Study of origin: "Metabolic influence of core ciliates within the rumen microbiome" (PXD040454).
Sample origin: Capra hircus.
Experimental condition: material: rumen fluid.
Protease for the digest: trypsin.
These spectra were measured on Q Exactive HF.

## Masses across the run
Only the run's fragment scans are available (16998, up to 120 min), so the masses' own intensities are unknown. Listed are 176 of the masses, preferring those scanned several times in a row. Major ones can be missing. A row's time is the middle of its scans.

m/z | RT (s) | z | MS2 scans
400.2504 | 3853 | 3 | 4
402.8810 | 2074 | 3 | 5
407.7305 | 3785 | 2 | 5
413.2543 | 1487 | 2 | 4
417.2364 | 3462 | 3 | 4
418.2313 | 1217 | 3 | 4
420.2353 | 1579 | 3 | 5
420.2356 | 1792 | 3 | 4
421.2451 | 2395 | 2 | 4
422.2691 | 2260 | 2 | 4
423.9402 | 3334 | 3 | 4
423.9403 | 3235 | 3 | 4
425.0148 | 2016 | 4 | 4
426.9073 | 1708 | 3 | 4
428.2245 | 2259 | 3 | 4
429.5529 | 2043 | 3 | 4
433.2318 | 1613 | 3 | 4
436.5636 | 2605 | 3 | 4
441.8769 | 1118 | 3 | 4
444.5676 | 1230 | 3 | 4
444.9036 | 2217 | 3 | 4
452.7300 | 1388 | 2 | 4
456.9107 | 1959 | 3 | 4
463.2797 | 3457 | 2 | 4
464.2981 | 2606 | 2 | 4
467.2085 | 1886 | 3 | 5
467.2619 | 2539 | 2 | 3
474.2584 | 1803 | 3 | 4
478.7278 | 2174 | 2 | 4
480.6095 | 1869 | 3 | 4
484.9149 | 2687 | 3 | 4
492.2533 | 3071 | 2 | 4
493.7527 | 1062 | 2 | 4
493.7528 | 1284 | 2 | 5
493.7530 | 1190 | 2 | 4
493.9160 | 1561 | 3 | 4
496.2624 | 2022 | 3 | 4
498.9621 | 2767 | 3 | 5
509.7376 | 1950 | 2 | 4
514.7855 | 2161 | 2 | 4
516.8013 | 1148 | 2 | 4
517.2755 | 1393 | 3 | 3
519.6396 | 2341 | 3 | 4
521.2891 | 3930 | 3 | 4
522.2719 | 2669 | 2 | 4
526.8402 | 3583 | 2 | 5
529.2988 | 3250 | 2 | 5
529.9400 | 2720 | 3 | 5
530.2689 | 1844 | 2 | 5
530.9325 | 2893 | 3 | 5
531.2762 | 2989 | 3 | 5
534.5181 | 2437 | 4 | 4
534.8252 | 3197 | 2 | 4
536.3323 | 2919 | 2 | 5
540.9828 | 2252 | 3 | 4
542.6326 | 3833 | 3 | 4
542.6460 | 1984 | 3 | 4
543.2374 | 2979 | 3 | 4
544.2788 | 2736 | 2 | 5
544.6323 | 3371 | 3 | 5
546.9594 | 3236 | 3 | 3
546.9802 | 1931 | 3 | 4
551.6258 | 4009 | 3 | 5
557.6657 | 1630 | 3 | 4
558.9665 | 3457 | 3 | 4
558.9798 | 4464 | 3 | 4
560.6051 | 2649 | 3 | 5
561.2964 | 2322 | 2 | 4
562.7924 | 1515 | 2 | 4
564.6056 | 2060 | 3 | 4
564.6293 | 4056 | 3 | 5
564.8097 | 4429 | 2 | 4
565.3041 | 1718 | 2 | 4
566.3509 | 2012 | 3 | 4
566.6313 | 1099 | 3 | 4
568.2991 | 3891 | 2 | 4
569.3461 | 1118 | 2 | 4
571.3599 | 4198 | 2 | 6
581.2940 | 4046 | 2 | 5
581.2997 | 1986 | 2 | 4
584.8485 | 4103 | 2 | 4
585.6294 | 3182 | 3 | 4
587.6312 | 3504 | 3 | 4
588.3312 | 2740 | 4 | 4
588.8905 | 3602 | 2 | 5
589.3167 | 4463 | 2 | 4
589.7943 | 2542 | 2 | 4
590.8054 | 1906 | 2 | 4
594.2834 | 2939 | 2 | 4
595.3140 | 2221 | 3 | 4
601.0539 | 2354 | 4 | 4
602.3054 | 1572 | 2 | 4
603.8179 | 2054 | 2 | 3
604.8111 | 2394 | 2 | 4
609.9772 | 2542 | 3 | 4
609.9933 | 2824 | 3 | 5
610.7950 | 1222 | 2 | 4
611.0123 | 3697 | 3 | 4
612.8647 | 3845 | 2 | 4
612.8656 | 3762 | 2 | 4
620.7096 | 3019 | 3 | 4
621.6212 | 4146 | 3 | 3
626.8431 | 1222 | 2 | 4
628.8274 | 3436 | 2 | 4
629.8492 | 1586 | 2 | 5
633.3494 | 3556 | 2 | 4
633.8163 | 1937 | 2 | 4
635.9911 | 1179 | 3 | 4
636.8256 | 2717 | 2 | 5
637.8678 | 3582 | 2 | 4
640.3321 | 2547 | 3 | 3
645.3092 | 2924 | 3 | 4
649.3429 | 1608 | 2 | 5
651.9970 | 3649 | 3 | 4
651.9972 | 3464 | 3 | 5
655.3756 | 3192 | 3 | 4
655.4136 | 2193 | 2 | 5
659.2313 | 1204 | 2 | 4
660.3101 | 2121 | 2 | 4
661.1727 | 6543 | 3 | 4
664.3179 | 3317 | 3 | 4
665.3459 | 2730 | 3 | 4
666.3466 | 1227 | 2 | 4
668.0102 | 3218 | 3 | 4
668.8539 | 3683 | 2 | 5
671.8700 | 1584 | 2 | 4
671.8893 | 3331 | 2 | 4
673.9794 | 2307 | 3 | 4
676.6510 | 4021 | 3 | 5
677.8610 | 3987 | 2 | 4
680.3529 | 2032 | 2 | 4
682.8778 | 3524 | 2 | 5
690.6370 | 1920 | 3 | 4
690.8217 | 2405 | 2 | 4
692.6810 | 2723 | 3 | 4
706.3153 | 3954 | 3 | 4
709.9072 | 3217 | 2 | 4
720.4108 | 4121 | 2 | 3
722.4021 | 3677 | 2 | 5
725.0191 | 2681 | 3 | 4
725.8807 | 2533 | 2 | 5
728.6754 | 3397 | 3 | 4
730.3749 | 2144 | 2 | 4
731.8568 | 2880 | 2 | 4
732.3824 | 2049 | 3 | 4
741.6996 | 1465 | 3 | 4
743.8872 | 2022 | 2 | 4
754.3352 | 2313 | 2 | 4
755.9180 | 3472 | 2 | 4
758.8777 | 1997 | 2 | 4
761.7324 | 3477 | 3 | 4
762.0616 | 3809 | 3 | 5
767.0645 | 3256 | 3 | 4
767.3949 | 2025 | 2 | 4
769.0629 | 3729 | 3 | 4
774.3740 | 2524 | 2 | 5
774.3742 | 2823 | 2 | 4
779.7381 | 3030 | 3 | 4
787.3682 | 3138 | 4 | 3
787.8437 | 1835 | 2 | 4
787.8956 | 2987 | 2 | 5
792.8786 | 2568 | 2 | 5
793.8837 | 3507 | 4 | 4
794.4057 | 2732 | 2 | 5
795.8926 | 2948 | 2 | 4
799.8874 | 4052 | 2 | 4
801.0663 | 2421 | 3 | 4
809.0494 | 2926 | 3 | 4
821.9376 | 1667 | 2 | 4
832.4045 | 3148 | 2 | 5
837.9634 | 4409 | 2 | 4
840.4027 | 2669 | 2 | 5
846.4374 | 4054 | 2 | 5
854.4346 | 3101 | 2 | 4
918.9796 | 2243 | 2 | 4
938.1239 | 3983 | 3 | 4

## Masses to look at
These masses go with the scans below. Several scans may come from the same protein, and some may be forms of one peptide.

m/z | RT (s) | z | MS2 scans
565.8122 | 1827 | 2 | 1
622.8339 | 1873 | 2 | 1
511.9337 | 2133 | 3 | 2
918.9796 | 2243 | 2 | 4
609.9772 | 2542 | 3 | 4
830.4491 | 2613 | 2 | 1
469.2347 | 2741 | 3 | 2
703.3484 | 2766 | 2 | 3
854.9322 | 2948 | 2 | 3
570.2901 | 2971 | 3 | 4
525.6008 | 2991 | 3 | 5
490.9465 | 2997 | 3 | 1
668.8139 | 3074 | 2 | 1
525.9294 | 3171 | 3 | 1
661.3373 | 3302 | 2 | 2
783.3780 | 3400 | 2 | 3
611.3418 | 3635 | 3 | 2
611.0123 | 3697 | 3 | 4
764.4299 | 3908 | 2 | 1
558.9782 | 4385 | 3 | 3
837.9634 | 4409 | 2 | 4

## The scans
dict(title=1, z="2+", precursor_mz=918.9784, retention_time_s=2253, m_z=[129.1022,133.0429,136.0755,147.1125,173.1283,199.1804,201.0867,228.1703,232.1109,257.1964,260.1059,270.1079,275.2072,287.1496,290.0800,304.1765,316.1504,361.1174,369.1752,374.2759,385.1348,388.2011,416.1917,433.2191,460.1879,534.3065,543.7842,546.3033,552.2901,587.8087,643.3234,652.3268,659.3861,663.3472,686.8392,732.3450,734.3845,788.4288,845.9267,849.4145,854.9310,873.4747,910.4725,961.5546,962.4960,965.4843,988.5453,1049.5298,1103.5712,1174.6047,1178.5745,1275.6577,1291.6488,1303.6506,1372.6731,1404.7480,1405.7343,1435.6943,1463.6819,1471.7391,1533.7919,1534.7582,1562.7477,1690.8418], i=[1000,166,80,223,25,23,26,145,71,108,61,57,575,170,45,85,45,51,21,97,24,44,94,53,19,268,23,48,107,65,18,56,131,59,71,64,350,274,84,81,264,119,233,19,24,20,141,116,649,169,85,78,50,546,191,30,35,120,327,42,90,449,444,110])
Assigned peaks: y_1 +K 147.1125; y_2 +K 275.2072; y_3 +V 374.2759; y_4 +C(+57.02) 534.3065; y_5 +E 663.3472; y_6 +A 734.3845; y_7 +D 849.4145; y_8 +L 962.4960; y_9 +S 1049.5298; y_10 +E 1178.5745; y_11 +L 1291.6488; y_12 +L 1404.7480; y_13 +E 1533.7919; b_2 +FR 304.1765; b_3 +E 433.2191; b_4 +L 546.3033; b_5 +L 659.3861; b_6 +E 788.4288; b_8 +SL 988.5453; b_9 +D 1103.5712; b_9++ 552.2901; b_10 +A 1174.6047; b_10++ 587.8087; b_11 +E 1303.6506; b_11++ 652.3268; b_12 +C(+57.02) 1463.6819; b_12++ 732.3450; b_13 +V 1562.7477; b_14 +K 1690.8418; b_14++ 845.9267; y_1-H2O 129.1022; y_2-H2O 257.1964; b_2-NH3 287.1496; b_3-NH3 416.1917; b_11-H2O++ 643.3234; a_11 1275.6577; a_12 1435.6943; a_13 1534.7582; precursor-NH3++ 910.4725; internal AE 201.0867; internal VK 228.1703; internal C(+57.02)V-CO 232.1109; internal C(+57.02)V 260.1059; internal EC(+57.02) 290.0800; internal SLD 316.1504; internal AEC(+57.02) 361.1174; internal C(+57.02)VK 388.2011; internal AEC(+57.02)V 460.1879; Imm-C(cam) 133.0429
Match: FRELLESLDAEC(+57.02)VKK
Confidence: 0.99
Protein: Lipid-binding serum glycoprotein N-terminal domain-containing protein (LOC102170799, A0A452FIU2)

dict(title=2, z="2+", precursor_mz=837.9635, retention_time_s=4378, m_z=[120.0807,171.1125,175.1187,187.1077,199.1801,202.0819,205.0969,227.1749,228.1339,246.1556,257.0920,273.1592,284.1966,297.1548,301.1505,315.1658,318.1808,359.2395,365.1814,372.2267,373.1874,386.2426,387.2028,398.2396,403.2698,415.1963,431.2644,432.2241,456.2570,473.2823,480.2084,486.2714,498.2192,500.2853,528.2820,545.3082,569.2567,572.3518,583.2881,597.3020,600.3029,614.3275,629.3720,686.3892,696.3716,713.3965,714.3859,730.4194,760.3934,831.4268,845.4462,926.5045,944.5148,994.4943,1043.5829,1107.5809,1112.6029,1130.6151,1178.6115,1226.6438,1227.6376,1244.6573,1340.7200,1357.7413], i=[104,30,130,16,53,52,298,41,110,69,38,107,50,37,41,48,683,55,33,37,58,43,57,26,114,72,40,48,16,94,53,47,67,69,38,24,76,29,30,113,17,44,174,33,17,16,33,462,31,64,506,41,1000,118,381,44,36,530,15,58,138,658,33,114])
Assigned peaks: y_1 +R 175.1187; y_2 +A 246.1556; y_3 +L 359.2395; y_4 +N 473.2823; y_5 +V 572.3518; y_6 +G 629.3720; y_7 +T 730.4194; y_8 +D 845.4462; y_9 +V 944.5148; y_10 +V 1043.5829; y_11 +S 1130.6151; y_12 +N 1244.6573; y_13 +L 1357.7413; b_2 +FG 205.0969; b_3 +L 318.1808; b_4 +L 431.2644; b_5 +N 545.3082; y_4-NH3 456.2570; y_9-H2O 926.5045; y_11-H2O 1112.6029; y_12-H2O 1226.6438; y_12-NH3 1227.6376; y_13-NH3 1340.7200; b_5-NH3 528.2820; b_6-H2O 614.3275; b_7-H2O 713.3965; b_7-NH3 714.3859; a_4 403.2698; internal GL 171.1125; internal SV 187.1077; internal LL-CO 199.1801; internal NS 202.0819; internal LL 227.1749; internal LN 228.1339; internal GLL 284.1966; internal LNS-H2O 297.1548; internal NSV 301.1505; internal LNS 315.1658; internal GLLN 398.2396; Imm-F 120.0807
Match: FGLLNSVVDTGVNLAR
Confidence: 0.99
Protein: Lipid-binding serum glycoprotein N-terminal domain-containing protein (LOC102170799, A0A452FIU2)

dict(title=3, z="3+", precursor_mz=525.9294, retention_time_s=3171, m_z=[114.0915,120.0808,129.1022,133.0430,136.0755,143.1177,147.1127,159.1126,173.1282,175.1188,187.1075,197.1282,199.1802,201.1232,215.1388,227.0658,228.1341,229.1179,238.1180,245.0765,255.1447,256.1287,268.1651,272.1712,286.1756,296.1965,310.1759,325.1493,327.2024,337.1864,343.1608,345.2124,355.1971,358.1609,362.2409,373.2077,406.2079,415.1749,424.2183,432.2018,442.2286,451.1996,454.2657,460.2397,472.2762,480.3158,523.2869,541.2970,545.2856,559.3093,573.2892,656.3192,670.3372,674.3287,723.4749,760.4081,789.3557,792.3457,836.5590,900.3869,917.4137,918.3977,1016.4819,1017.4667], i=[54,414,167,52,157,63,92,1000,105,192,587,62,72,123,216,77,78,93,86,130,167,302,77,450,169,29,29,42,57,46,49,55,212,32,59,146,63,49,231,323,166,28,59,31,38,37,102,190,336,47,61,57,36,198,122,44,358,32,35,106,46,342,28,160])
Assigned peaks: y_1 +R 175.1188; y_2 +P 272.1712; y_3 +C(+57.02) 432.2018; y_4 +L 545.2856; y_5 +E 674.3287; y_6 +D 789.3557; y_7 +Q(+0.98) 918.3977; y_8 +V 1017.4667; b_2 +SV 187.1075; b_3 +V 286.1756; b_4 +S 373.2077; b_5 +S 460.2397; b_6 +V 559.3093; y_2-NH3 255.1447; y_3-NH3 415.1749; y_5-H2O 656.3192; y_7-H2O 900.3869; b_3-H2O 268.1651; b_4-H2O 355.1971; b_5-H2O 442.2286; b_6-H2O 541.2970; a_2 159.1126; a_4 345.2124; internal VQ(+0.98)-CO 201.1232; internal VQ(+0.98) 229.1179; internal Q(+0.98)D 245.0765; internal DEL 358.1609; Imm-C(cam) 133.0430
Match: SVVSSVVQ(+0.98)DELC(+57.02)PR
Confidence: 0.90
Close rivals: SVVSSVVQDELC(+57.02)PR selected as M+1, 0.05
Protein: Lipid-binding serum glycoprotein N-terminal domain-containing protein (LOC102170799, A0A452FIU2)

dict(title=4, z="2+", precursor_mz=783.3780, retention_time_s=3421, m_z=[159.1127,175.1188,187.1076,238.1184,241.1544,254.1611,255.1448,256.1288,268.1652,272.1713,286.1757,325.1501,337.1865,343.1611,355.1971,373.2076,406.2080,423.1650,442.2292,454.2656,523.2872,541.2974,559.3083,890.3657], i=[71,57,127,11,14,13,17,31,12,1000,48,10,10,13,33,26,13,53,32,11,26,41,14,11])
Compared with scan 3, the neutral mass is about 10.02 Da lighter. The peaks in common include that scan's b_2, b_3, b_4, b_6, y_1 and y_2.
Assigned peaks: y_1 +R 175.1188; y_2 +P 272.1713; y_3 +C(+47.98) 423.1650; b_2 +SV 187.1076; b_3 +V 286.1757; b_4 +S 373.2076; b_6 +SV 559.3083; y_2-H2O 254.1611; y_2-NH3 255.1448; y_7-H2O 890.3657; b_3-H2O 268.1652; b_4-H2O 355.1971; b_5-H2O 442.2292; b_6-H2O 541.2974; a_2 159.1127; internal VQD 343.1611
Match: SVVSSVVQDELC(+47.98)PR
Confidence: 0.90
Protein: Lipid-binding serum glycoprotein N-terminal domain-containing protein (LOC102170799, A0A452FIU2)

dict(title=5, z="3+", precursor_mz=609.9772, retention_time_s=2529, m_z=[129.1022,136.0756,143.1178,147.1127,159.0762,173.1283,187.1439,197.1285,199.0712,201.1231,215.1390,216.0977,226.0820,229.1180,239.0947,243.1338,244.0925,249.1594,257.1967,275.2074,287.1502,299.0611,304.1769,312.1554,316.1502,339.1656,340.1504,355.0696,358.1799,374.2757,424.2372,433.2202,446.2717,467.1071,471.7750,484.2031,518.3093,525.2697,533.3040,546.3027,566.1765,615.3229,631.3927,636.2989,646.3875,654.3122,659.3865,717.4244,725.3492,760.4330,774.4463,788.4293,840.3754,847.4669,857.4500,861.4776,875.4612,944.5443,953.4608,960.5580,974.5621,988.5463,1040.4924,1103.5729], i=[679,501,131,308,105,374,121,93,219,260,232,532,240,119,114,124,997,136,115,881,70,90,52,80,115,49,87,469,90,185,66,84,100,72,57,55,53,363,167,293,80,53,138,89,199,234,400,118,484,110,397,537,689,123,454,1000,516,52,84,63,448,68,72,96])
Against scan 1, this peptide measures about 9.03 Da lighter. The peaks in common include that scan's b_4, b_5, b_6, b_8, b_9, y_1, y_2 and y_3. Shifted by that mass: that scan's y_4 to 525.2697, y_5 to 654.3122, y_6 to 725.3492, y_7 to 840.3754, y_8 to 953.4608.
Assigned peaks: y_1 +K 147.1127; y_2 +K 275.2074; y_3 +V 374.2757; y_4 +C(+47.98) 525.2697; y_5 +E 654.3122; y_6 +A 725.3492; y_7 +D 840.3754; y_8 +L 953.4608; y_9 +S 1040.4924; b_2 +FR 304.1769; b_3 +E 433.2202; b_4 +L 546.3027; b_5 +L 659.3865; b_6 +E 788.4293; b_7 +S 875.4612; b_8 +L 988.5463; b_9 +D 1103.5729; y_1-H2O 129.1022; y_2-H2O 257.1967; y_5-H2O 636.2989; b_2-NH3 287.1502; b_7-H2O 857.4500; a_4 518.3093; a_5 631.3927; a_6 760.4330; a_7 847.4669; internal SLD 316.1502; internal DAEC(+47.98) 467.1071
Match: FRELLESLDAEC(+47.98)VKK
Confidence: 0.90
Protein: Lipid-binding serum glycoprotein N-terminal domain-containing protein (LOC102170799, A0A452FIU2)

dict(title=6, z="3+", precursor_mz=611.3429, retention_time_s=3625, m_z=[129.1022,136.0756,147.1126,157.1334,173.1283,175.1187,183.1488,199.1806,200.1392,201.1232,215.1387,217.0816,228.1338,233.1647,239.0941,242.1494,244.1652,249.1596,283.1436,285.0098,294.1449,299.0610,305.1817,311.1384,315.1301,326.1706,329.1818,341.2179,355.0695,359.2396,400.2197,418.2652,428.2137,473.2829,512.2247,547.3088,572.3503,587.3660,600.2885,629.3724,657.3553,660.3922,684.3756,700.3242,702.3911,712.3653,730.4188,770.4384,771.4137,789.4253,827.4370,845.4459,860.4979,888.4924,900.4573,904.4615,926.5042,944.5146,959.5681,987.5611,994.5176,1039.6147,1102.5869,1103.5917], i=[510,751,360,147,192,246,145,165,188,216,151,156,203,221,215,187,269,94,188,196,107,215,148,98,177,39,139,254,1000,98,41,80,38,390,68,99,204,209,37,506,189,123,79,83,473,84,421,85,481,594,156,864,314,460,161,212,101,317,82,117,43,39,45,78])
Against scan 2, the neutral mass is about 157.09 Da heavier. Shared peaks include that scan's y_1, y_3, y_4, y_5, y_6, y_7, y_8 and y_9. Shifted by that mass: that scan's b_5 to 702.3911 (b_6 here).
Assigned peaks: y_1 +R 175.1187; y_3 +LA 359.2396; y_4 +N 473.2829; y_5 +V 572.3503; y_6 +G 629.3724; y_7 +T 730.4188; y_8 +D 845.4459; y_9 +V 944.5146; b_5 587.3660; b_6 +N(+0.98) 702.3911; b_7 +S 789.4253; b_8 +V 888.4924; b_9 +V 987.5611; b_10 +D 1102.5869; y_8-H2O 827.4370; y_9-H2O 926.5042; b_6-H2O 684.3756; b_7-H2O 771.4137; a_8 860.4979; a_9 959.5681; internal NL-CO 200.1392; internal DT 217.0816; internal NL 228.1338
Match: RFGLLN(+0.98)SVVDTGVNLAR
Confidence: 0.99
Protein: Lipid-binding serum glycoprotein N-terminal domain-containing protein (LOC102170799, A0A452FIU2)

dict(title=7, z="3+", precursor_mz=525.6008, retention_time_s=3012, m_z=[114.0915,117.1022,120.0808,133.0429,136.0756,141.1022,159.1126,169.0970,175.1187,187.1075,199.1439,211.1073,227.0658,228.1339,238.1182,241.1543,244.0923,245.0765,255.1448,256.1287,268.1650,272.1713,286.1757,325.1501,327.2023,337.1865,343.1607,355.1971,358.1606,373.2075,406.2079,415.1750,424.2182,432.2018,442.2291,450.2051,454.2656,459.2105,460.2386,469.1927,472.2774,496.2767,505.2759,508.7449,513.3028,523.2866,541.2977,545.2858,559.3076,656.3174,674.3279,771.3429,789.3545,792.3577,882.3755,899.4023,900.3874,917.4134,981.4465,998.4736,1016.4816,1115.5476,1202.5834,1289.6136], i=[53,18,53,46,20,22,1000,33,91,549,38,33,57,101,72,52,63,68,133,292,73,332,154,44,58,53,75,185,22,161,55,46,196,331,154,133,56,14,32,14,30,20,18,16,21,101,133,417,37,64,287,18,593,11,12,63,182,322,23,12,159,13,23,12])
Compared with scan 3, this peptide measures about 0.99 Da lighter. Recurring here: scan 3's b_5, b_6, y_1, y_2, y_3, y_4, y_5 and y_6. Moved by the same mass: that scan's y_7 to 917.4134, y_8 to 1016.4816.
Assigned peaks: y_1 +R 175.1187; y_2 +P 272.1713; y_3 +C(+57.02) 432.2018; y_4 +L 545.2858; y_5 +E 674.3279; y_6 +D 789.3545; y_7 +Q 917.4134; y_7++ 459.2105; y_8 +V 1016.4816; y_8++ 508.7449; y_9 +V 1115.5476; y_10 +S 1202.5834; y_11 +S 1289.6136; b_2 +SV 187.1075; b_3 +V 286.1757; b_4 +S 373.2075; b_5 +S 460.2386; b_6 +V 559.3076; y_2-NH3 255.1448; y_3-NH3 415.1750; y_5-H2O 656.3174; y_6-H2O 771.3429; y_7-H2O 899.4023; y_7-NH3 900.3874; y_7-H2O++ 450.2051; y_8-H2O 998.4736; b_2-H2O 169.0970; b_3-H2O 268.1650; b_4-H2O 355.1971; b_5-H2O 442.2291; b_6-H2O 541.2977; a_2 159.1126; internal VV 199.1439; internal DE-H2O 227.0658; internal VQ 228.1339; internal QD 244.0923; internal DE 245.0765; internal VVQ 327.2023; internal VQD 343.1607; internal DEL 358.1606; Imm-C(cam) 133.0429
Match: SVVSSVVQDELC(+57.02)PR
Confidence: 0.99
Protein: Lipid-binding serum glycoprotein N-terminal domain-containing protein (LOC102170799, A0A452FIU2)

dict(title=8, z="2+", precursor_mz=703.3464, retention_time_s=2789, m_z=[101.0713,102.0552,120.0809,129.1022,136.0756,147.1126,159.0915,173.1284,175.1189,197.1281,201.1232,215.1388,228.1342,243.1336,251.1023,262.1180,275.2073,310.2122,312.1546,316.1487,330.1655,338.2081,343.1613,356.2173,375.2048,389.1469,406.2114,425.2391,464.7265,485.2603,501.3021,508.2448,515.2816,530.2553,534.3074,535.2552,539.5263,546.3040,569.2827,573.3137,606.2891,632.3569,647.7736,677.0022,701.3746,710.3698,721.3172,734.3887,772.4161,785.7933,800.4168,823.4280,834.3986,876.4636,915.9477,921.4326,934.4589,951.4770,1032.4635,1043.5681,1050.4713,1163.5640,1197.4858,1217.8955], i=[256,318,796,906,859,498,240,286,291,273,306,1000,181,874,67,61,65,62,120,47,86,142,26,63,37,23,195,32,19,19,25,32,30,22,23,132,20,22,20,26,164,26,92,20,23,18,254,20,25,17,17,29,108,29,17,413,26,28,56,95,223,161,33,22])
Assigned peaks: y_1 +K 147.1126; y_3 +C(+57.02)V 406.2114; y_4 +E 535.2552; y_5 +A 606.2891; y_6 +D 721.3172; y_7 +L 834.3986; y_8 +S 921.4326; y_9 +E 1050.4713; y_10 +L 1163.5640; b_2 +EL 243.1336; b_3 +L 356.2173; b_4 +E 485.2603; y_1-H2O 129.1022; y_9-H2O 1032.4635; b_3-H2O 338.2081; a_1 102.0552; a_2 215.1388; internal SL-CO 173.1284; internal SL 201.1232; internal LES-H2O 312.1546; internal SLD 316.1487; internal LES 330.1655; internal EC(+57.02)V 389.1469
Match: ELLESLDAEC(+57.02)VK
Confidence: 0.99
Protein: Lipid-binding serum glycoprotein N-terminal domain-containing protein (LOC102170799, A0A452FIU2)

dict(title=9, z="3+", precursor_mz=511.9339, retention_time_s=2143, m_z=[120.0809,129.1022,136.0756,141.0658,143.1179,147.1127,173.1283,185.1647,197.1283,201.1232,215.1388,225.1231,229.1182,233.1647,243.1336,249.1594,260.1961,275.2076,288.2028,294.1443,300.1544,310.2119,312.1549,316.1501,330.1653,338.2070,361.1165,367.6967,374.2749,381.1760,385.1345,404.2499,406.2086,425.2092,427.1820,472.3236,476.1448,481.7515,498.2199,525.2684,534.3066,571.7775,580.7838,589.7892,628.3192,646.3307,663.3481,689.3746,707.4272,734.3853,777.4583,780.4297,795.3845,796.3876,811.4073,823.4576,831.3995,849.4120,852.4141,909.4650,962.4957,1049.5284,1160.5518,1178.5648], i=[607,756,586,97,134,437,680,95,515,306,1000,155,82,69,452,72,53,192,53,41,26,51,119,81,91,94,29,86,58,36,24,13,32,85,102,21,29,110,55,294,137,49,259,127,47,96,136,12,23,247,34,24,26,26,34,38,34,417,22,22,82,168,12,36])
Against scan 8, this peptide measures about 128.10 Da heavier. Shared peaks include that scan's b_2 and y_1. Shifted by that mass: scan 8's y_3 to 534.3066 (y_4 here), y_4 to 663.3481 (y_5 here), y_5 to 734.3853 (y_6 here), y_6 to 849.4120 (y_7 here), y_7 to 962.4957 (y_8 here).
Assigned peaks: y_1 +K 147.1127; y_2 +K 275.2076; y_3 +V 374.2749; y_4 +C(+57.02) 534.3066; y_5 +E 663.3481; y_6 +A 734.3853; y_6++ 367.6967; y_7 +D 849.4120; y_7++ 425.2092; y_8 +L 962.4957; y_8++ 481.7515; y_9 +S 1049.5284; y_9++ 525.2684; y_10 +E 1178.5648; y_10++ 589.7892; y_11++ +L 646.3307; b_2 +EL 243.1336; y_1-H2O 129.1022; y_7-H2O 831.3995; y_10-H2O 1160.5518; y_10-H2O++ 580.7838; b_2-H2O 225.1231; b_3-H2O 338.2070; a_2 215.1388; internal SL-CO 173.1283; internal SL 201.1232; internal LD 229.1182; internal LDA 300.1544; internal LES-H2O 312.1549; internal SLD 316.1501; internal LES 330.1653; internal AEC(+57.02) 361.1165; internal DAEC(+57.02) 476.1448
Match: ELLESLDAEC(+57.02)VKK
Confidence: 0.99
Protein: Lipid-binding serum glycoprotein N-terminal domain-containing protein (LOC102170799, A0A452FIU2)

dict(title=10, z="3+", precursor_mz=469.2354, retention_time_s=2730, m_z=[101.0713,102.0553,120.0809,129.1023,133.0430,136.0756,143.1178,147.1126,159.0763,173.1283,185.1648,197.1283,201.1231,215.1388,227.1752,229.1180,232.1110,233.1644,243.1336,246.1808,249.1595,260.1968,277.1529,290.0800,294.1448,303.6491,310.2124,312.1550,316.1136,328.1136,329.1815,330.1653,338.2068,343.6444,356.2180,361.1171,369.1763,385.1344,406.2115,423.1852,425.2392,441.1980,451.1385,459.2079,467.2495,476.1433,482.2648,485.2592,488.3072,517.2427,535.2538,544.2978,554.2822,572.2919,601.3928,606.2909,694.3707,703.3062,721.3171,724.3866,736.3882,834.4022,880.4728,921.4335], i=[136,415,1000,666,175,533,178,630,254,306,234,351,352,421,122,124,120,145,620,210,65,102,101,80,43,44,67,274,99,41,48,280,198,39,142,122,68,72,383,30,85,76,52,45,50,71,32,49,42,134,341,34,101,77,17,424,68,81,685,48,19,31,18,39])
The same neutral mass as scan 8, at another charge. Recurring here: that scan's b_4, y_1, y_3, y_4, y_5, y_6, y_7 and y_8.
Assigned peaks: y_1 +K 147.1126; y_2 +V 246.1808; y_3 +C(+57.02) 406.2115; y_4 +E 535.2538; y_5 +A 606.2909; y_5++ 303.6491; y_6 +D 721.3171; y_7 +L 834.4022; y_8 +S 921.4335; b_2 +EL 243.1336; b_3 +L 356.2180; b_4 +E 485.2592; b_5 +S 572.2919; y_1-H2O 129.1023; y_4-H2O 517.2427; y_6-H2O 703.3062; b_3-H2O 338.2068; b_4-H2O 467.2495; b_5-H2O 554.2822; a_1 102.0553; a_2 215.1388; a_5 544.2978; internal SL-CO 173.1283; internal SL 201.1231; internal LL 227.1752; internal LD 229.1180; internal EC(+57.02) 290.0800; internal LES-H2O 312.1550; internal DAE 316.1136; internal LES 330.1653; internal AEC(+57.02) 361.1171; internal DAEC(+57.02) 476.1433; Imm-C(cam) 133.0430
Match: ELLESLDAEC(+57.02)VK
Confidence: 0.99
Protein: Lipid-binding serum glycoprotein N-terminal domain-containing protein (LOC102170799, A0A452FIU2)

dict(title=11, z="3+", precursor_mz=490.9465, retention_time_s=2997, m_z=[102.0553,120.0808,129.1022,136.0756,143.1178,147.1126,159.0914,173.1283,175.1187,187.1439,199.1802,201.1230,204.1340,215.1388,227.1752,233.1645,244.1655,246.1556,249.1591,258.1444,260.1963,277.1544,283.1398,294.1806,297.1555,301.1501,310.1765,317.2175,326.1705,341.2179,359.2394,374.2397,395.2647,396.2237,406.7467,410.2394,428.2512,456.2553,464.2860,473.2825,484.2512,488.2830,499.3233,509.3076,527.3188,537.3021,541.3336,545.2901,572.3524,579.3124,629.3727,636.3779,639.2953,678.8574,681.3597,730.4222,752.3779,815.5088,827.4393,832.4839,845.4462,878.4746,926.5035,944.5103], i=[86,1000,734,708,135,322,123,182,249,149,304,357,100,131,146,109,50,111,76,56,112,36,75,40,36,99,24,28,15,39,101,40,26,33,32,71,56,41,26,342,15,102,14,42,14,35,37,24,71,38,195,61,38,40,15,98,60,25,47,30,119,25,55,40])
Relative to scan 2, the neutral mass is about 204.09 Da lighter. Recurring here: scan 2's y_2, y_3, y_4, y_5, y_6, y_7, y_8 and y_9. Shifted by that mass: that scan's b_4 to 227.1752 (b_2 here), b_5 to 341.2179 (b_3 here).
Assigned peaks: y_1 +R 175.1187; y_2 +A 246.1556; y_3 +L 359.2394; y_4 +N 473.2825; y_5 +V 572.3524; y_6 +G 629.3727; y_7 +T 730.4222; y_8 +D 845.4462; y_9 +V 944.5103; b_2 +LL 227.1752; b_3 +N 341.2179; b_4 +S 428.2512; b_5 +V 527.3188; y_4-NH3 456.2553; y_8-H2O 827.4393; y_9-H2O 926.5035; b_4-H2O 410.2394; b_5-H2O 509.3076; a_2 199.1802; a_5 499.3233; internal TGV 258.1444; internal NSV-H2O 283.1398; internal NSV 301.1501
Match: LLNSVVDTGVNLAR
Confidence: 0.99
Protein: Lipid-binding serum glycoprotein N-terminal domain-containing protein (LOC102170799, A0A452FIU2)

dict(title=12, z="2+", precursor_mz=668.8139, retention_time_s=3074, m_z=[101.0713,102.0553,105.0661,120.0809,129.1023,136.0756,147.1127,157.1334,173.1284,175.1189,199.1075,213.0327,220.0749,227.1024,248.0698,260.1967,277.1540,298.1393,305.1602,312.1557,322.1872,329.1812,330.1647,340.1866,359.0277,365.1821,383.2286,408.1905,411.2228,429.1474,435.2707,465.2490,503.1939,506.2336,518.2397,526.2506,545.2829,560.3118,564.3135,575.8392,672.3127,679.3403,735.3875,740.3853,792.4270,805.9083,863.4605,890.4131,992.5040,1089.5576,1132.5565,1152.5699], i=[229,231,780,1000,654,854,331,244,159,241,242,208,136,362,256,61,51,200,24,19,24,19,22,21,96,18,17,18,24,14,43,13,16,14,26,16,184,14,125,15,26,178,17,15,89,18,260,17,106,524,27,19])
Assigned peaks: y_1 +R 175.1189; y_2 +F 322.1872; y_3 +I 435.2707; y_4 +E 564.3135; y_5 +D 679.3403; y_6 +I 792.4270; y_7 +A 863.4605; y_8 +E 992.5040; y_9 +P 1089.5576; y_9++ 545.2829; b_2 +SC(+57.02) 248.0698; y_2-NH3 305.1602; a_2 220.0749; internal PEA 298.1393; internal PEAI 411.2228; internal PEAID 526.2506; Imm-E 102.0553; Imm-F 120.0809
Match: SC(+57.02)PEAIDEIFR
Confidence: 0.99
Protein: CD9 antigen (CD9, A0A8C2NF45)

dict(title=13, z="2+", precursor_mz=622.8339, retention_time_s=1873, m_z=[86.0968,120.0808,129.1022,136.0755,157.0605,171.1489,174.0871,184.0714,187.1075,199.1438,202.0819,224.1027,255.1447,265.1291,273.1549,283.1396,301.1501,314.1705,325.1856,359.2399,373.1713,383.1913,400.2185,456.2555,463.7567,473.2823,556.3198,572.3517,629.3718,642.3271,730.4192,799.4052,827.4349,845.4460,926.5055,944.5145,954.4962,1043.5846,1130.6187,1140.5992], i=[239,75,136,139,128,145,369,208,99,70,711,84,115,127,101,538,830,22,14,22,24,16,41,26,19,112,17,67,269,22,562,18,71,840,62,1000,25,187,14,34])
Against scan 11, this peptide measures about 226.16 Da lighter. Shared peaks include scan 11's y_3, y_4, y_5, y_6, y_7, y_8 and y_9. Moved by the same mass: that scan's b_4 to 202.0819 (b_2 here), b_5 to 301.1501 (b_3 here).
Assigned peaks: y_3 +LAR 359.2399; y_4 +N 473.2823; y_5 +V 572.3517; y_6 +G 629.3718; y_7 +T 730.4192; y_8 +D 845.4460; y_9 +V 944.5145; y_10 +V 1043.5846; y_11 +S 1130.6187; b_2 +NS 202.0819; b_3 +V 301.1501; b_4 +V 400.2185; y_4-NH3 456.2555; y_8-H2O 827.4349; y_9-H2O 926.5055; y_9-H2O++ 463.7567; b_2-H2O 184.0714; b_3-H2O 283.1396; b_4-NH3 383.1913; a_2 174.0871; a_3 273.1549; internal VV-CO 171.1489; internal SV 187.1075; internal VV 199.1438; internal VVD 314.1705; internal VDTG 373.1713; Imm-L/I 86.0968
Match: NSVVDTGVNLAR
Confidence: 0.99
Protein: Lipid-binding serum glycoprotein N-terminal domain-containing protein (LOC102170799, A0A452FIU2)

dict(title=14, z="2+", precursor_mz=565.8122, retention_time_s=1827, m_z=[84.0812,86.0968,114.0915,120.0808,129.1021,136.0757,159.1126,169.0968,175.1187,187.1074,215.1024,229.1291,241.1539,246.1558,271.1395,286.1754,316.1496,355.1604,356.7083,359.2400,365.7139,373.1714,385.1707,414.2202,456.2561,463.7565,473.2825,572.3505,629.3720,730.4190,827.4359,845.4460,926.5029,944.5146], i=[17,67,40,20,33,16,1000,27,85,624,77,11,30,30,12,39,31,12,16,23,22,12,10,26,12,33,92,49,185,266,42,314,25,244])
Compared with scan 13, this peptide measures about 114.04 Da lighter. The peaks in common include that scan's y_3, y_4, y_5, y_6, y_7, y_8 and y_9. Moved by the same mass: that scan's b_3 to 187.1074 (b_2 here), b_4 to 286.1754 (b_3 here).
Assigned peaks: y_1 +R 175.1187; y_2 +A 246.1558; y_3 +L 359.2400; y_4 +N 473.2825; y_5 +V 572.3505; y_6 +G 629.3720; y_7 +T 730.4190; y_7++ 365.7139; y_8 +D 845.4460; y_9 +V 944.5146; b_2 +SV 187.1074; b_3 +V 286.1754; y_2-NH3 229.1291; y_4-NH3 456.2561; y_7-H2O++ 356.7083; y_8-H2O 827.4359; y_8-H2O++ 414.2202; y_9-H2O 926.5029; y_9-H2O++ 463.7565; b_2-H2O 169.0968; a_2 159.1126; internal VD 215.1024; internal GVN 271.1395; internal VDT 316.1496; internal VDTG 373.1714; Imm-L/I 86.0968
Match: SVVDTGVNLAR
Confidence: 0.99
Protein: Lipid-binding serum glycoprotein N-terminal domain-containing protein (LOC102170799, A0A452FIU2)

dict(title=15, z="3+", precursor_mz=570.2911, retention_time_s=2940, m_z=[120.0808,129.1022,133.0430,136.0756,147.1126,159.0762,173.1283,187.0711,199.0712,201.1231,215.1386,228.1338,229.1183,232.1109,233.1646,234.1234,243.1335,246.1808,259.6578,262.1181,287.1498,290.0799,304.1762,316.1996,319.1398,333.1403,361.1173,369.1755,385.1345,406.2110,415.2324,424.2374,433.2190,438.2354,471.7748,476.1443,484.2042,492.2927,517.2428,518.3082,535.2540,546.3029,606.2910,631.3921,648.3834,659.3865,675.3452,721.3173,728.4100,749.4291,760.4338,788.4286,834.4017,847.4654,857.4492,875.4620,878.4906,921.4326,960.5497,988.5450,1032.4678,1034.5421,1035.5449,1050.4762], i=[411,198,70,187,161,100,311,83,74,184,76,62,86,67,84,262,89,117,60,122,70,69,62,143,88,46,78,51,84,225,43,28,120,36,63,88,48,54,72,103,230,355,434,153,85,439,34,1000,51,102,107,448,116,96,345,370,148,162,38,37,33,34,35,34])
Compared with scan 1, this peptide measures about 128.09 Da lighter. Shared peaks include that scan's b_2, b_3, b_4, b_5, b_6, b_8 and y_1. Moved by the same mass: scan 1's y_3 to 246.1808 (y_2 here), y_4 to 406.2110 (y_3 here), y_5 to 535.2540 (y_4 here), y_6 to 606.2910 (y_5 here), y_7 to 721.3173 (y_6 here).
Assigned peaks: y_1 +K 147.1126; y_2 +V 246.1808; y_3 +C(+57.02) 406.2110; y_4 +E 535.2540; y_5 +A 606.2910; y_6 +D 721.3173; y_7 +L 834.4017; y_8 +S 921.4326; y_9 +E 1050.4762; b_2 +FR 304.1762; b_3 +E 433.2190; b_4 +L 546.3029; b_5 +L 659.3865; b_6 +E 788.4286; b_7 +S 875.4620; b_7++ 438.2354; b_8 +L 988.5450; y_1-H2O 129.1022; y_4-H2O 517.2428; y_9-H2O 1032.4678; b_2-NH3 287.1498; b_7-H2O 857.4492; a_4 518.3082; a_5 631.3921; a_6 760.4338; a_7 847.4654; a_8 960.5497; internal DA-CO 159.0762; internal SL-CO 173.1283; internal DA 187.0711; internal SL 201.1231; internal EL-CO 215.1386; internal LD 229.1183; internal EL 243.1335; internal EC(+57.02) 290.0799; internal AEC(+57.02) 361.1173; internal DAEC(+57.02) 476.1443; Imm-F 120.0808; Imm-C(cam) 133.0430
Match: FRELLESLDAEC(+57.02)VK
Confidence: 0.99
Protein: Lipid-binding serum glycoprotein N-terminal domain-containing protein (LOC102170799, A0A452FIU2)

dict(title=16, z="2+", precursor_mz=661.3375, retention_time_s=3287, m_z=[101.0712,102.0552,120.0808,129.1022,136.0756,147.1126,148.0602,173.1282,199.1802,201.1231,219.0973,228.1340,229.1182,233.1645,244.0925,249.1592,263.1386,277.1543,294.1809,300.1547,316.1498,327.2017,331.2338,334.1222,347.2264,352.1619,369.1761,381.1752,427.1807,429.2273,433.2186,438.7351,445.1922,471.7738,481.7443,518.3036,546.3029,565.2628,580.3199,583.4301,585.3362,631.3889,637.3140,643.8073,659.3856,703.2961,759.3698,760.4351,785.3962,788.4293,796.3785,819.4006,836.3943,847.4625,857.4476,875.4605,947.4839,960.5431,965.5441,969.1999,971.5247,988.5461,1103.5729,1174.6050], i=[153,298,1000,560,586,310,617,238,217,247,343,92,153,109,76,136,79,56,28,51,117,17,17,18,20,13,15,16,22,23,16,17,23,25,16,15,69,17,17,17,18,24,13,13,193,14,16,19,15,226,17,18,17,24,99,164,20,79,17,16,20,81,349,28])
Against scan 15, the neutral mass is about 387.19 Da lighter. Recurring here: scan 15's b_3, b_4, b_5, b_6, b_7 and b_8. Moved by the same mass: scan 15's y_4 to 148.0602 (y_1 here), y_5 to 219.0973 (y_2 here), y_6 to 334.1222 (y_3 here).
Assigned peaks: y_1 +E 148.0602; y_2 +A 219.0973; y_3 +D 334.1222; b_3 +FRE 433.2186; b_4 +L 546.3029; b_5 +L 659.3856; b_6 +E 788.4293; b_7 +S 875.4605; b_8 +L 988.5461; b_9 +D 1103.5729; b_10 +A 1174.6050; b_7-H2O 857.4476; b_7-H2O++ 429.2273; b_8-NH3 971.5247; a_5 631.3889; a_6 760.4351; a_7 847.4625; a_8 960.5431; internal SL-CO 173.1282; internal SL 201.1231; internal LD 229.1182; internal LDA 300.1547; internal SLD 316.1498; internal ESLD 445.1922; Imm-E 102.0552; Imm-F 120.0808
Match: FRELLESLDAE
Confidence: 0.99
Protein: Lipid-binding serum glycoprotein N-terminal domain-containing protein (LOC102170799, A0A452FIU2)

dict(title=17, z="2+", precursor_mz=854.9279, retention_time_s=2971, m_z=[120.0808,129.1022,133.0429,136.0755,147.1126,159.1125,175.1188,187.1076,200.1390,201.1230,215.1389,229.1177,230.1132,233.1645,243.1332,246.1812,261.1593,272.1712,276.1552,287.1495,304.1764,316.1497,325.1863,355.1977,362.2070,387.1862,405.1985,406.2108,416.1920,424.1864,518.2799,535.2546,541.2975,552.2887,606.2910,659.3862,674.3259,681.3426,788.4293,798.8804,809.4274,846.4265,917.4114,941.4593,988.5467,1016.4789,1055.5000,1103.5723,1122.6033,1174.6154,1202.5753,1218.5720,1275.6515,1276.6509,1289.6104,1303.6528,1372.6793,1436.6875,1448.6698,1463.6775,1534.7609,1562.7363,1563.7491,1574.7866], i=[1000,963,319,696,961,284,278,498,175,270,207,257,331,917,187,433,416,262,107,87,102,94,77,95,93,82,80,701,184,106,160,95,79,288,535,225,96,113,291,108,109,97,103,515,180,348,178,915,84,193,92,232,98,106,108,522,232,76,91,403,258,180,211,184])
The same neutral mass as scan 15, in a different charge state. Shared peaks include scan 15's b_5, b_6, b_8, y_1, y_2, y_3, y_4 and y_5.
Assigned peaks: y_1 +K 147.1126; y_2 +V 246.1812; y_3 +C(+57.02) 406.2108; y_4 +E 535.2546; y_5 +A 606.2910; y_11 1276.6509; b_2 +FR 304.1764; b_5 +ELL 659.3862; b_6 +E 788.4293; b_8 +SL 988.5467; b_9 +D 1103.5723; b_9++ 552.2887; b_10 +A 1174.6154; b_11 +E 1303.6528; b_12 +C(+57.02) 1463.6775; y_1-H2O 129.1022; b_2-NH3 287.1495; b_3-NH3 416.1920; a_11 1275.6515; internal SL 201.1230; internal EL-CO 215.1389; internal LD 229.1177; internal EL 243.1332; internal SLD 316.1497; internal SLDA 387.1862; Imm-F 120.0808; Imm-C(cam) 133.0429
Match: FRELLESLDAEC(+57.02)VK
Confidence: 0.90
Protein: Lipid-binding serum glycoprotein N-terminal domain-containing protein (LOC102170799, A0A452FIU2)

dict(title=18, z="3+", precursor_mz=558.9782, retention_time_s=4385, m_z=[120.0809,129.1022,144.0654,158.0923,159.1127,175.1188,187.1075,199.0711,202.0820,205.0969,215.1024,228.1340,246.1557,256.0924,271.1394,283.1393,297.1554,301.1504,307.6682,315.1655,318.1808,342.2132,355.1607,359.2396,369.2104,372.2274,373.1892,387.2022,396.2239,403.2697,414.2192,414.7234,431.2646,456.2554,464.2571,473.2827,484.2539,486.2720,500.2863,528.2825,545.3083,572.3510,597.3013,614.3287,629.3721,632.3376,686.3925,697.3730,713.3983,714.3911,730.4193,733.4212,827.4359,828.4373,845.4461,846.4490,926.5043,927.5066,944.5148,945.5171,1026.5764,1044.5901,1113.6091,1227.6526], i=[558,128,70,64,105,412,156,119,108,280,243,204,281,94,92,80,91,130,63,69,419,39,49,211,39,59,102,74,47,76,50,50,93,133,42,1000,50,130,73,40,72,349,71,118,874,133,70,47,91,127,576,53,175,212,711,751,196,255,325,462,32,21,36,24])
Same neutral mass as scan 2, in a different charge state and at about the same time. The peaks in common include that scan's y_2, y_3, y_4, y_5, y_6, y_7, y_8 and y_9.
Assigned peaks: y_1 +R 175.1188; y_2 +A 246.1557; y_3 +L 359.2396; y_4 +N 473.2827; y_5 +V 572.3510; y_6 +G 629.3721; y_7 +T 730.4193; y_8 +D 845.4461; y_9 +V 944.5148; b_2 +FG 205.0969; b_3 +L 318.1808; b_4 +L 431.2646; b_5 +N 545.3083; b_6 +S 632.3376; y_1-NH3 158.0923; y_3-NH3 342.2132; y_4-NH3 456.2554; y_8-H2O 827.4359; y_8-H2O++ 414.2192; y_9-H2O 926.5043; b_5-NH3 528.2825; b_6-H2O 614.3287; b_7-H2O 713.3983; a_4 403.2697; internal SV-CO 159.1127; internal SV 187.1075; internal NS 202.0820; internal VD 215.1024; internal LN 228.1340; internal GVN 271.1394; internal NSV-H2O 283.1393; internal LNS-H2O 297.1554; internal NSV 301.1504; internal LNS 315.1655; Imm-F 120.0809; y_8-H2O++ 13C 414.7234; y_8 13C 846.4490
Match: FGLLNSVVDTGVNLAR
Confidence: 0.99
Protein: Lipid-binding serum glycoprotein N-terminal domain-containing protein (LOC102170799, A0A452FIU2)

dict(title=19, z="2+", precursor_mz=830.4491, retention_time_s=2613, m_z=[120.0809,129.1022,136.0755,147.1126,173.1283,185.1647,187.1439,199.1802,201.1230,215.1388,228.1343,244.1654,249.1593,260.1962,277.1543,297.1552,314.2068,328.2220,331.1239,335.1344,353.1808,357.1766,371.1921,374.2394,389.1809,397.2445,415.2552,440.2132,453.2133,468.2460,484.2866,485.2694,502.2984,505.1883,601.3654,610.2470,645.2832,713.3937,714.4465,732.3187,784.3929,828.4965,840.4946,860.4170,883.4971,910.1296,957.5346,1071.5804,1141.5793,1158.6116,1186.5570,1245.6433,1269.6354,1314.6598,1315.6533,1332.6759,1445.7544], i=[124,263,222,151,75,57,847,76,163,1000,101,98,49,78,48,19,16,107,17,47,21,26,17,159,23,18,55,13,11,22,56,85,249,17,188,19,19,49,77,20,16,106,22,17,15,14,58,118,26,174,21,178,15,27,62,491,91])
Assigned peaks: y_1 +K 147.1126; y_2 +L 260.1962; y_3 +N 374.2394; y_4 +Q 502.2984; y_5 +V 601.3654; y_6 +L 714.4465; y_7 +N 828.4965; y_8 +E 957.5346; y_9 +N 1071.5804; y_11 +SS 1245.6433; y_12 +S 1332.6759; y_13 +I 1445.7544; b_2 +TL 215.1388; b_3 +I 328.2220; b_4 +S 415.2552; y_1-H2O 129.1022; y_4-H2O 484.2866; y_4-NH3 485.2694; y_12-H2O 1314.6598; y_12-NH3 1315.6533; b_4-H2O 397.2445; b_11-NH3 1141.5793; b_12-NH3 1269.6354; a_2 187.1439; internal IS-CO 173.1283; internal IS 201.1230; internal NL 228.1343; internal LIS 314.2068; internal SNE 331.1239; internal ENL 357.1766
Match: TLISSSNENLVQNLK
Confidence: 0.99
Protein: Lipid-binding serum glycoprotein N-terminal domain-containing protein (LOC102171351, A0A452DYF3)

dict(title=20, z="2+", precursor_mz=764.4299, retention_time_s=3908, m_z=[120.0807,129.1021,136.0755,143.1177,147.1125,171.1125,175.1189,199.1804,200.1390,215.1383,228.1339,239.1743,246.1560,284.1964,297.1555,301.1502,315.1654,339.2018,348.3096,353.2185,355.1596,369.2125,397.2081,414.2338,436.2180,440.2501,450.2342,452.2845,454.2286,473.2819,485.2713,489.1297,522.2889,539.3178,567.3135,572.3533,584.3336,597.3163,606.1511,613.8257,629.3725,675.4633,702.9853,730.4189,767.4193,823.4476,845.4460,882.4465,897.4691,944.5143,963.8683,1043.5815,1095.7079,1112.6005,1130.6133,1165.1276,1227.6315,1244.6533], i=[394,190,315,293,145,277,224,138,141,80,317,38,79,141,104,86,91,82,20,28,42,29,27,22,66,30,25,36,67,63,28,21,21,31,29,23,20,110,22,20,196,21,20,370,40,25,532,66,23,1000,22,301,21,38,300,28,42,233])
Relative to scan 11, the neutral mass is about 57.03 Da heavier. The peaks in common include that scan's y_1, y_2, y_4, y_5, y_6, y_7, y_8 and y_9. Shifted by that mass: that scan's b_2 to 284.1964 (b_3 here), b_4 to 485.2713 (b_5 here), b_5 to 584.3336 (b_6 here).
Assigned peaks: y_1 +R 175.1189; y_2 +A 246.1560; y_4 +NL 473.2819; y_5 +V 572.3533; y_6 +G 629.3725; y_7 +T 730.4189; y_8 +D 845.4460; y_9 +V 944.5143; y_10 +V 1043.5815; y_11 +S 1130.6133; y_12 +N 1244.6533; b_2 +GL 171.1125; b_3 +L 284.1964; b_5 +NS 485.2713; b_6 +V 584.3336; y_11-H2O 1112.6005; y_12-NH3 1227.6315; y_12-H2O++ 613.8257; b_6-NH3 567.3135; b_9-NH3 882.4465; a_2 143.1177; internal LN-CO 200.1390; internal LN 228.1339; internal LNS-H2O 297.1555; internal NSV 301.1502; internal LNS 315.1654; internal LNSV 414.2338
Match: GLLNSVVDTGVNLAR
Confidence: 0.99
Protein: Lipid-binding serum glycoprotein N-terminal domain-containing protein (LOC102170799, A0A452FIU2)

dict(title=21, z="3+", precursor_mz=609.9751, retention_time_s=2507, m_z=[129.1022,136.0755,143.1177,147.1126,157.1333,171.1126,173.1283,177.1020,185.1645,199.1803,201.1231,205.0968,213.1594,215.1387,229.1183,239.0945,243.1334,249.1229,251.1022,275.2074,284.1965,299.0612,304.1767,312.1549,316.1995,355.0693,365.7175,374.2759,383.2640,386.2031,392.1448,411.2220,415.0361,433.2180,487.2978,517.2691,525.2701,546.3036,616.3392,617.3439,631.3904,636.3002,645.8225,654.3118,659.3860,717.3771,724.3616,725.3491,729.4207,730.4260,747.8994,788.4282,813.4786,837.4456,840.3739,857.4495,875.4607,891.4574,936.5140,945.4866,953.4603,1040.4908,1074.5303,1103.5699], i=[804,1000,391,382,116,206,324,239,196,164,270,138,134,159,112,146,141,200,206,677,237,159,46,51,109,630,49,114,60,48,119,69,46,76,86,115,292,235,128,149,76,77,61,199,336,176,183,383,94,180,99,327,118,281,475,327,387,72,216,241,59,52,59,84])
Same precursor as scan 5 and at about the same time. Recurring here: that scan's y_2, y_3, y_4, y_5, y_6, y_7, y_8 and y_9.
Assigned peaks: y_1 +K 147.1126; y_2 +K 275.2074; y_3 +V 374.2759; y_4 +C(+47.98) 525.2701; y_5 +E 654.3118; y_6 +A 725.3491; y_7 +D 840.3739; y_8 +L 953.4603; y_9 +S 1040.4908; b_2 +FR 304.1767; b_3 +E 433.2180; b_4 +L 546.3036; b_5 +L 659.3860; b_6 +E 788.4282; b_7 +S 875.4607; b_9 +LD 1103.5699; y_1-H2O 129.1022; y_5-H2O 636.3002; b_6-NH3++ 386.2031; b_7-H2O 857.4495; a_5 631.3904
Match: FRELLESLDAEC(+47.98)VKK
Confidence: 0.90
Protein: Lipid-binding serum glycoprotein N-terminal domain-containing protein (LOC102170799, A0A452FIU2)

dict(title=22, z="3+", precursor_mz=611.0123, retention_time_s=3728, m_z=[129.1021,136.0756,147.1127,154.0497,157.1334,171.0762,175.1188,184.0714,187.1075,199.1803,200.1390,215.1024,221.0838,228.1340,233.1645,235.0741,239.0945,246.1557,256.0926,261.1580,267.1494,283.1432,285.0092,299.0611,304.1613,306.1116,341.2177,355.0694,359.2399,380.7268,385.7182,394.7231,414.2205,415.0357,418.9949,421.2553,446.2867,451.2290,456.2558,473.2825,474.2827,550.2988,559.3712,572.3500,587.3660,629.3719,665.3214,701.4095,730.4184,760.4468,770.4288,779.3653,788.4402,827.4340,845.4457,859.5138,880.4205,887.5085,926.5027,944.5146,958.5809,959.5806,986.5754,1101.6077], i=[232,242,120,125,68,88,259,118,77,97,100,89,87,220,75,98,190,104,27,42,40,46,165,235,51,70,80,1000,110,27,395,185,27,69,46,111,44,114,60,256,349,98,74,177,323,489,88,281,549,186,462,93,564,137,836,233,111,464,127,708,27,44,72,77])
Compared with scan 6, this peptide measures about 0.99 Da lighter. The peaks in common include scan 6's y_1, y_3, y_4, y_5, y_6, y_7, y_8 and y_9. Moved by the same mass: that scan's b_6 to 701.4095, b_7 to 788.4402, b_8 to 887.5085, b_9 to 986.5754, b_10 to 1101.6077.
Assigned peaks: y_1 +R 175.1188; y_2 +A 246.1557; y_3 +L 359.2399; y_4 +N 473.2825; y_5 +V 572.3500; y_6 +G 629.3719; y_7 +T 730.4184; y_8 +D 845.4457; y_9 +V 944.5146; b_4 474.2827; b_5 +L 587.3660; b_6 +N 701.4095; b_7 +S 788.4402; b_7++ 394.7231; b_8 +V 887.5085; b_9 +V 986.5754; b_10 +D 1101.6077; y_4-NH3 456.2558; y_8-H2O 827.4340; y_8-H2O++ 414.2205; y_9-H2O 926.5027; b_7-H2O 770.4288; b_7-H2O++ 385.7182; a_4 446.2867; a_5 559.3712; a_7 760.4468; a_8 859.5138; a_9 958.5809; internal SV 187.1075; internal LN-CO 200.1390; internal VD 215.1024; internal LN 228.1340; internal LLN 341.2177
Match: RFGLLNSVVDTGVNLAR
Confidence: 0.99
Protein: Lipid-binding serum glycoprotein N-terminal domain-containing protein (LOC102170799, A0A452FIU2)

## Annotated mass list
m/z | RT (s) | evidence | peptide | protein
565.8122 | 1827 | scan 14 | SVVDTGVNLAR | Lipid-binding serum glycoprotein N-terminal domain-containing protein (A0A452FIU2)
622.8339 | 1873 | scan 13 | NSVVDTGVNLAR | Lipid-binding serum glycoprotein N-terminal domain-containing protein (A0A452FIU2)
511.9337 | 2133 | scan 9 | ELLESLDAEC(+57.02)VKK | Lipid-binding serum glycoprotein N-terminal domain-containing protein (A0A452FIU2)
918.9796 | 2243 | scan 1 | FRELLESLDAEC(+57.02)VKK | Lipid-binding serum glycoprotein N-terminal domain-containing protein (A0A452FIU2)
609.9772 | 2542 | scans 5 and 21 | FRELLESLDAEC(+47.98)VKK | Lipid-binding serum glycoprotein N-terminal domain-containing protein (A0A452FIU2)
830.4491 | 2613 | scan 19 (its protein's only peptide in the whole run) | TLISSSNENLVQNLK | Lipid-binding serum glycoprotein N-terminal domain-containing protein (A0A452DYF3) (rests on one peptide)
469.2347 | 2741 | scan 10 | ELLESLDAEC(+57.02)VK | Lipid-binding serum glycoprotein N-terminal domain-containing protein (A0A452FIU2)
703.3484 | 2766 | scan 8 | ELLESLDAEC(+57.02)VK | Lipid-binding serum glycoprotein N-terminal domain-containing protein (A0A452FIU2)
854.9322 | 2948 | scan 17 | FRELLESLDAEC(+57.02)VK | Lipid-binding serum glycoprotein N-terminal domain-containing protein (A0A452FIU2)
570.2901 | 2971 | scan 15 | FRELLESLDAEC(+57.02)VK | Lipid-binding serum glycoprotein N-terminal domain-containing protein (A0A452FIU2)
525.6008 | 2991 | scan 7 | SVVSSVVQDELC(+57.02)PR | Lipid-binding serum glycoprotein N-terminal domain-containing protein (A0A452FIU2)
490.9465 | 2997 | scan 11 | LLNSVVDTGVNLAR | Lipid-binding serum glycoprotein N-terminal domain-containing protein (A0A452FIU2)
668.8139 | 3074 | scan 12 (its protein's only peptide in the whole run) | SC(+57.02)PEAIDEIFR | CD9 (rests on one peptide)
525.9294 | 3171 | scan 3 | SVVSSVVQ(+0.98)DELC(+57.02)PR | Lipid-binding serum glycoprotein N-terminal domain-containing protein (A0A452FIU2)
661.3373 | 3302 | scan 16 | FRELLESLDAE | Lipid-binding serum glycoprotein N-terminal domain-containing protein (A0A452FIU2)
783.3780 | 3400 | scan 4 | SVVSSVVQDELC(+47.98)PR | Lipid-binding serum glycoprotein N-terminal domain-containing protein (A0A452FIU2)
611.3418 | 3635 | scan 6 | RFGLLN(+0.98)SVVDTGVNLAR | Lipid-binding serum glycoprotein N-terminal domain-containing protein (A0A452FIU2)
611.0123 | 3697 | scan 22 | RFGLLNSVVDTGVNLAR | Lipid-binding serum glycoprotein N-terminal domain-containing protein (A0A452FIU2)
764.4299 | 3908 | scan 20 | GLLNSVVDTGVNLAR | Lipid-binding serum glycoprotein N-terminal domain-containing protein (A0A452FIU2)
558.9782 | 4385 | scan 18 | FGLLNSVVDTGVNLAR | Lipid-binding serum glycoprotein N-terminal domain-containing protein (A0A452FIU2)
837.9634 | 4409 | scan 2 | FGLLNSVVDTGVNLAR | Lipid-binding serum glycoprotein N-terminal domain-containing protein (A0A452FIU2)

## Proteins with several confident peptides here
- Scans 1, 2, 3, 4, 5, 6, 7, 8, 9, 10, 11, 13, 14, 15, 16, 17, 18, 20, 21 and 22: 12 peptides of Lipid-binding serum glycoprotein N-terminal domain-containing protein (LOC102170799, A0A452FIU2). These scans cover residues 183-228 of its 274 residues.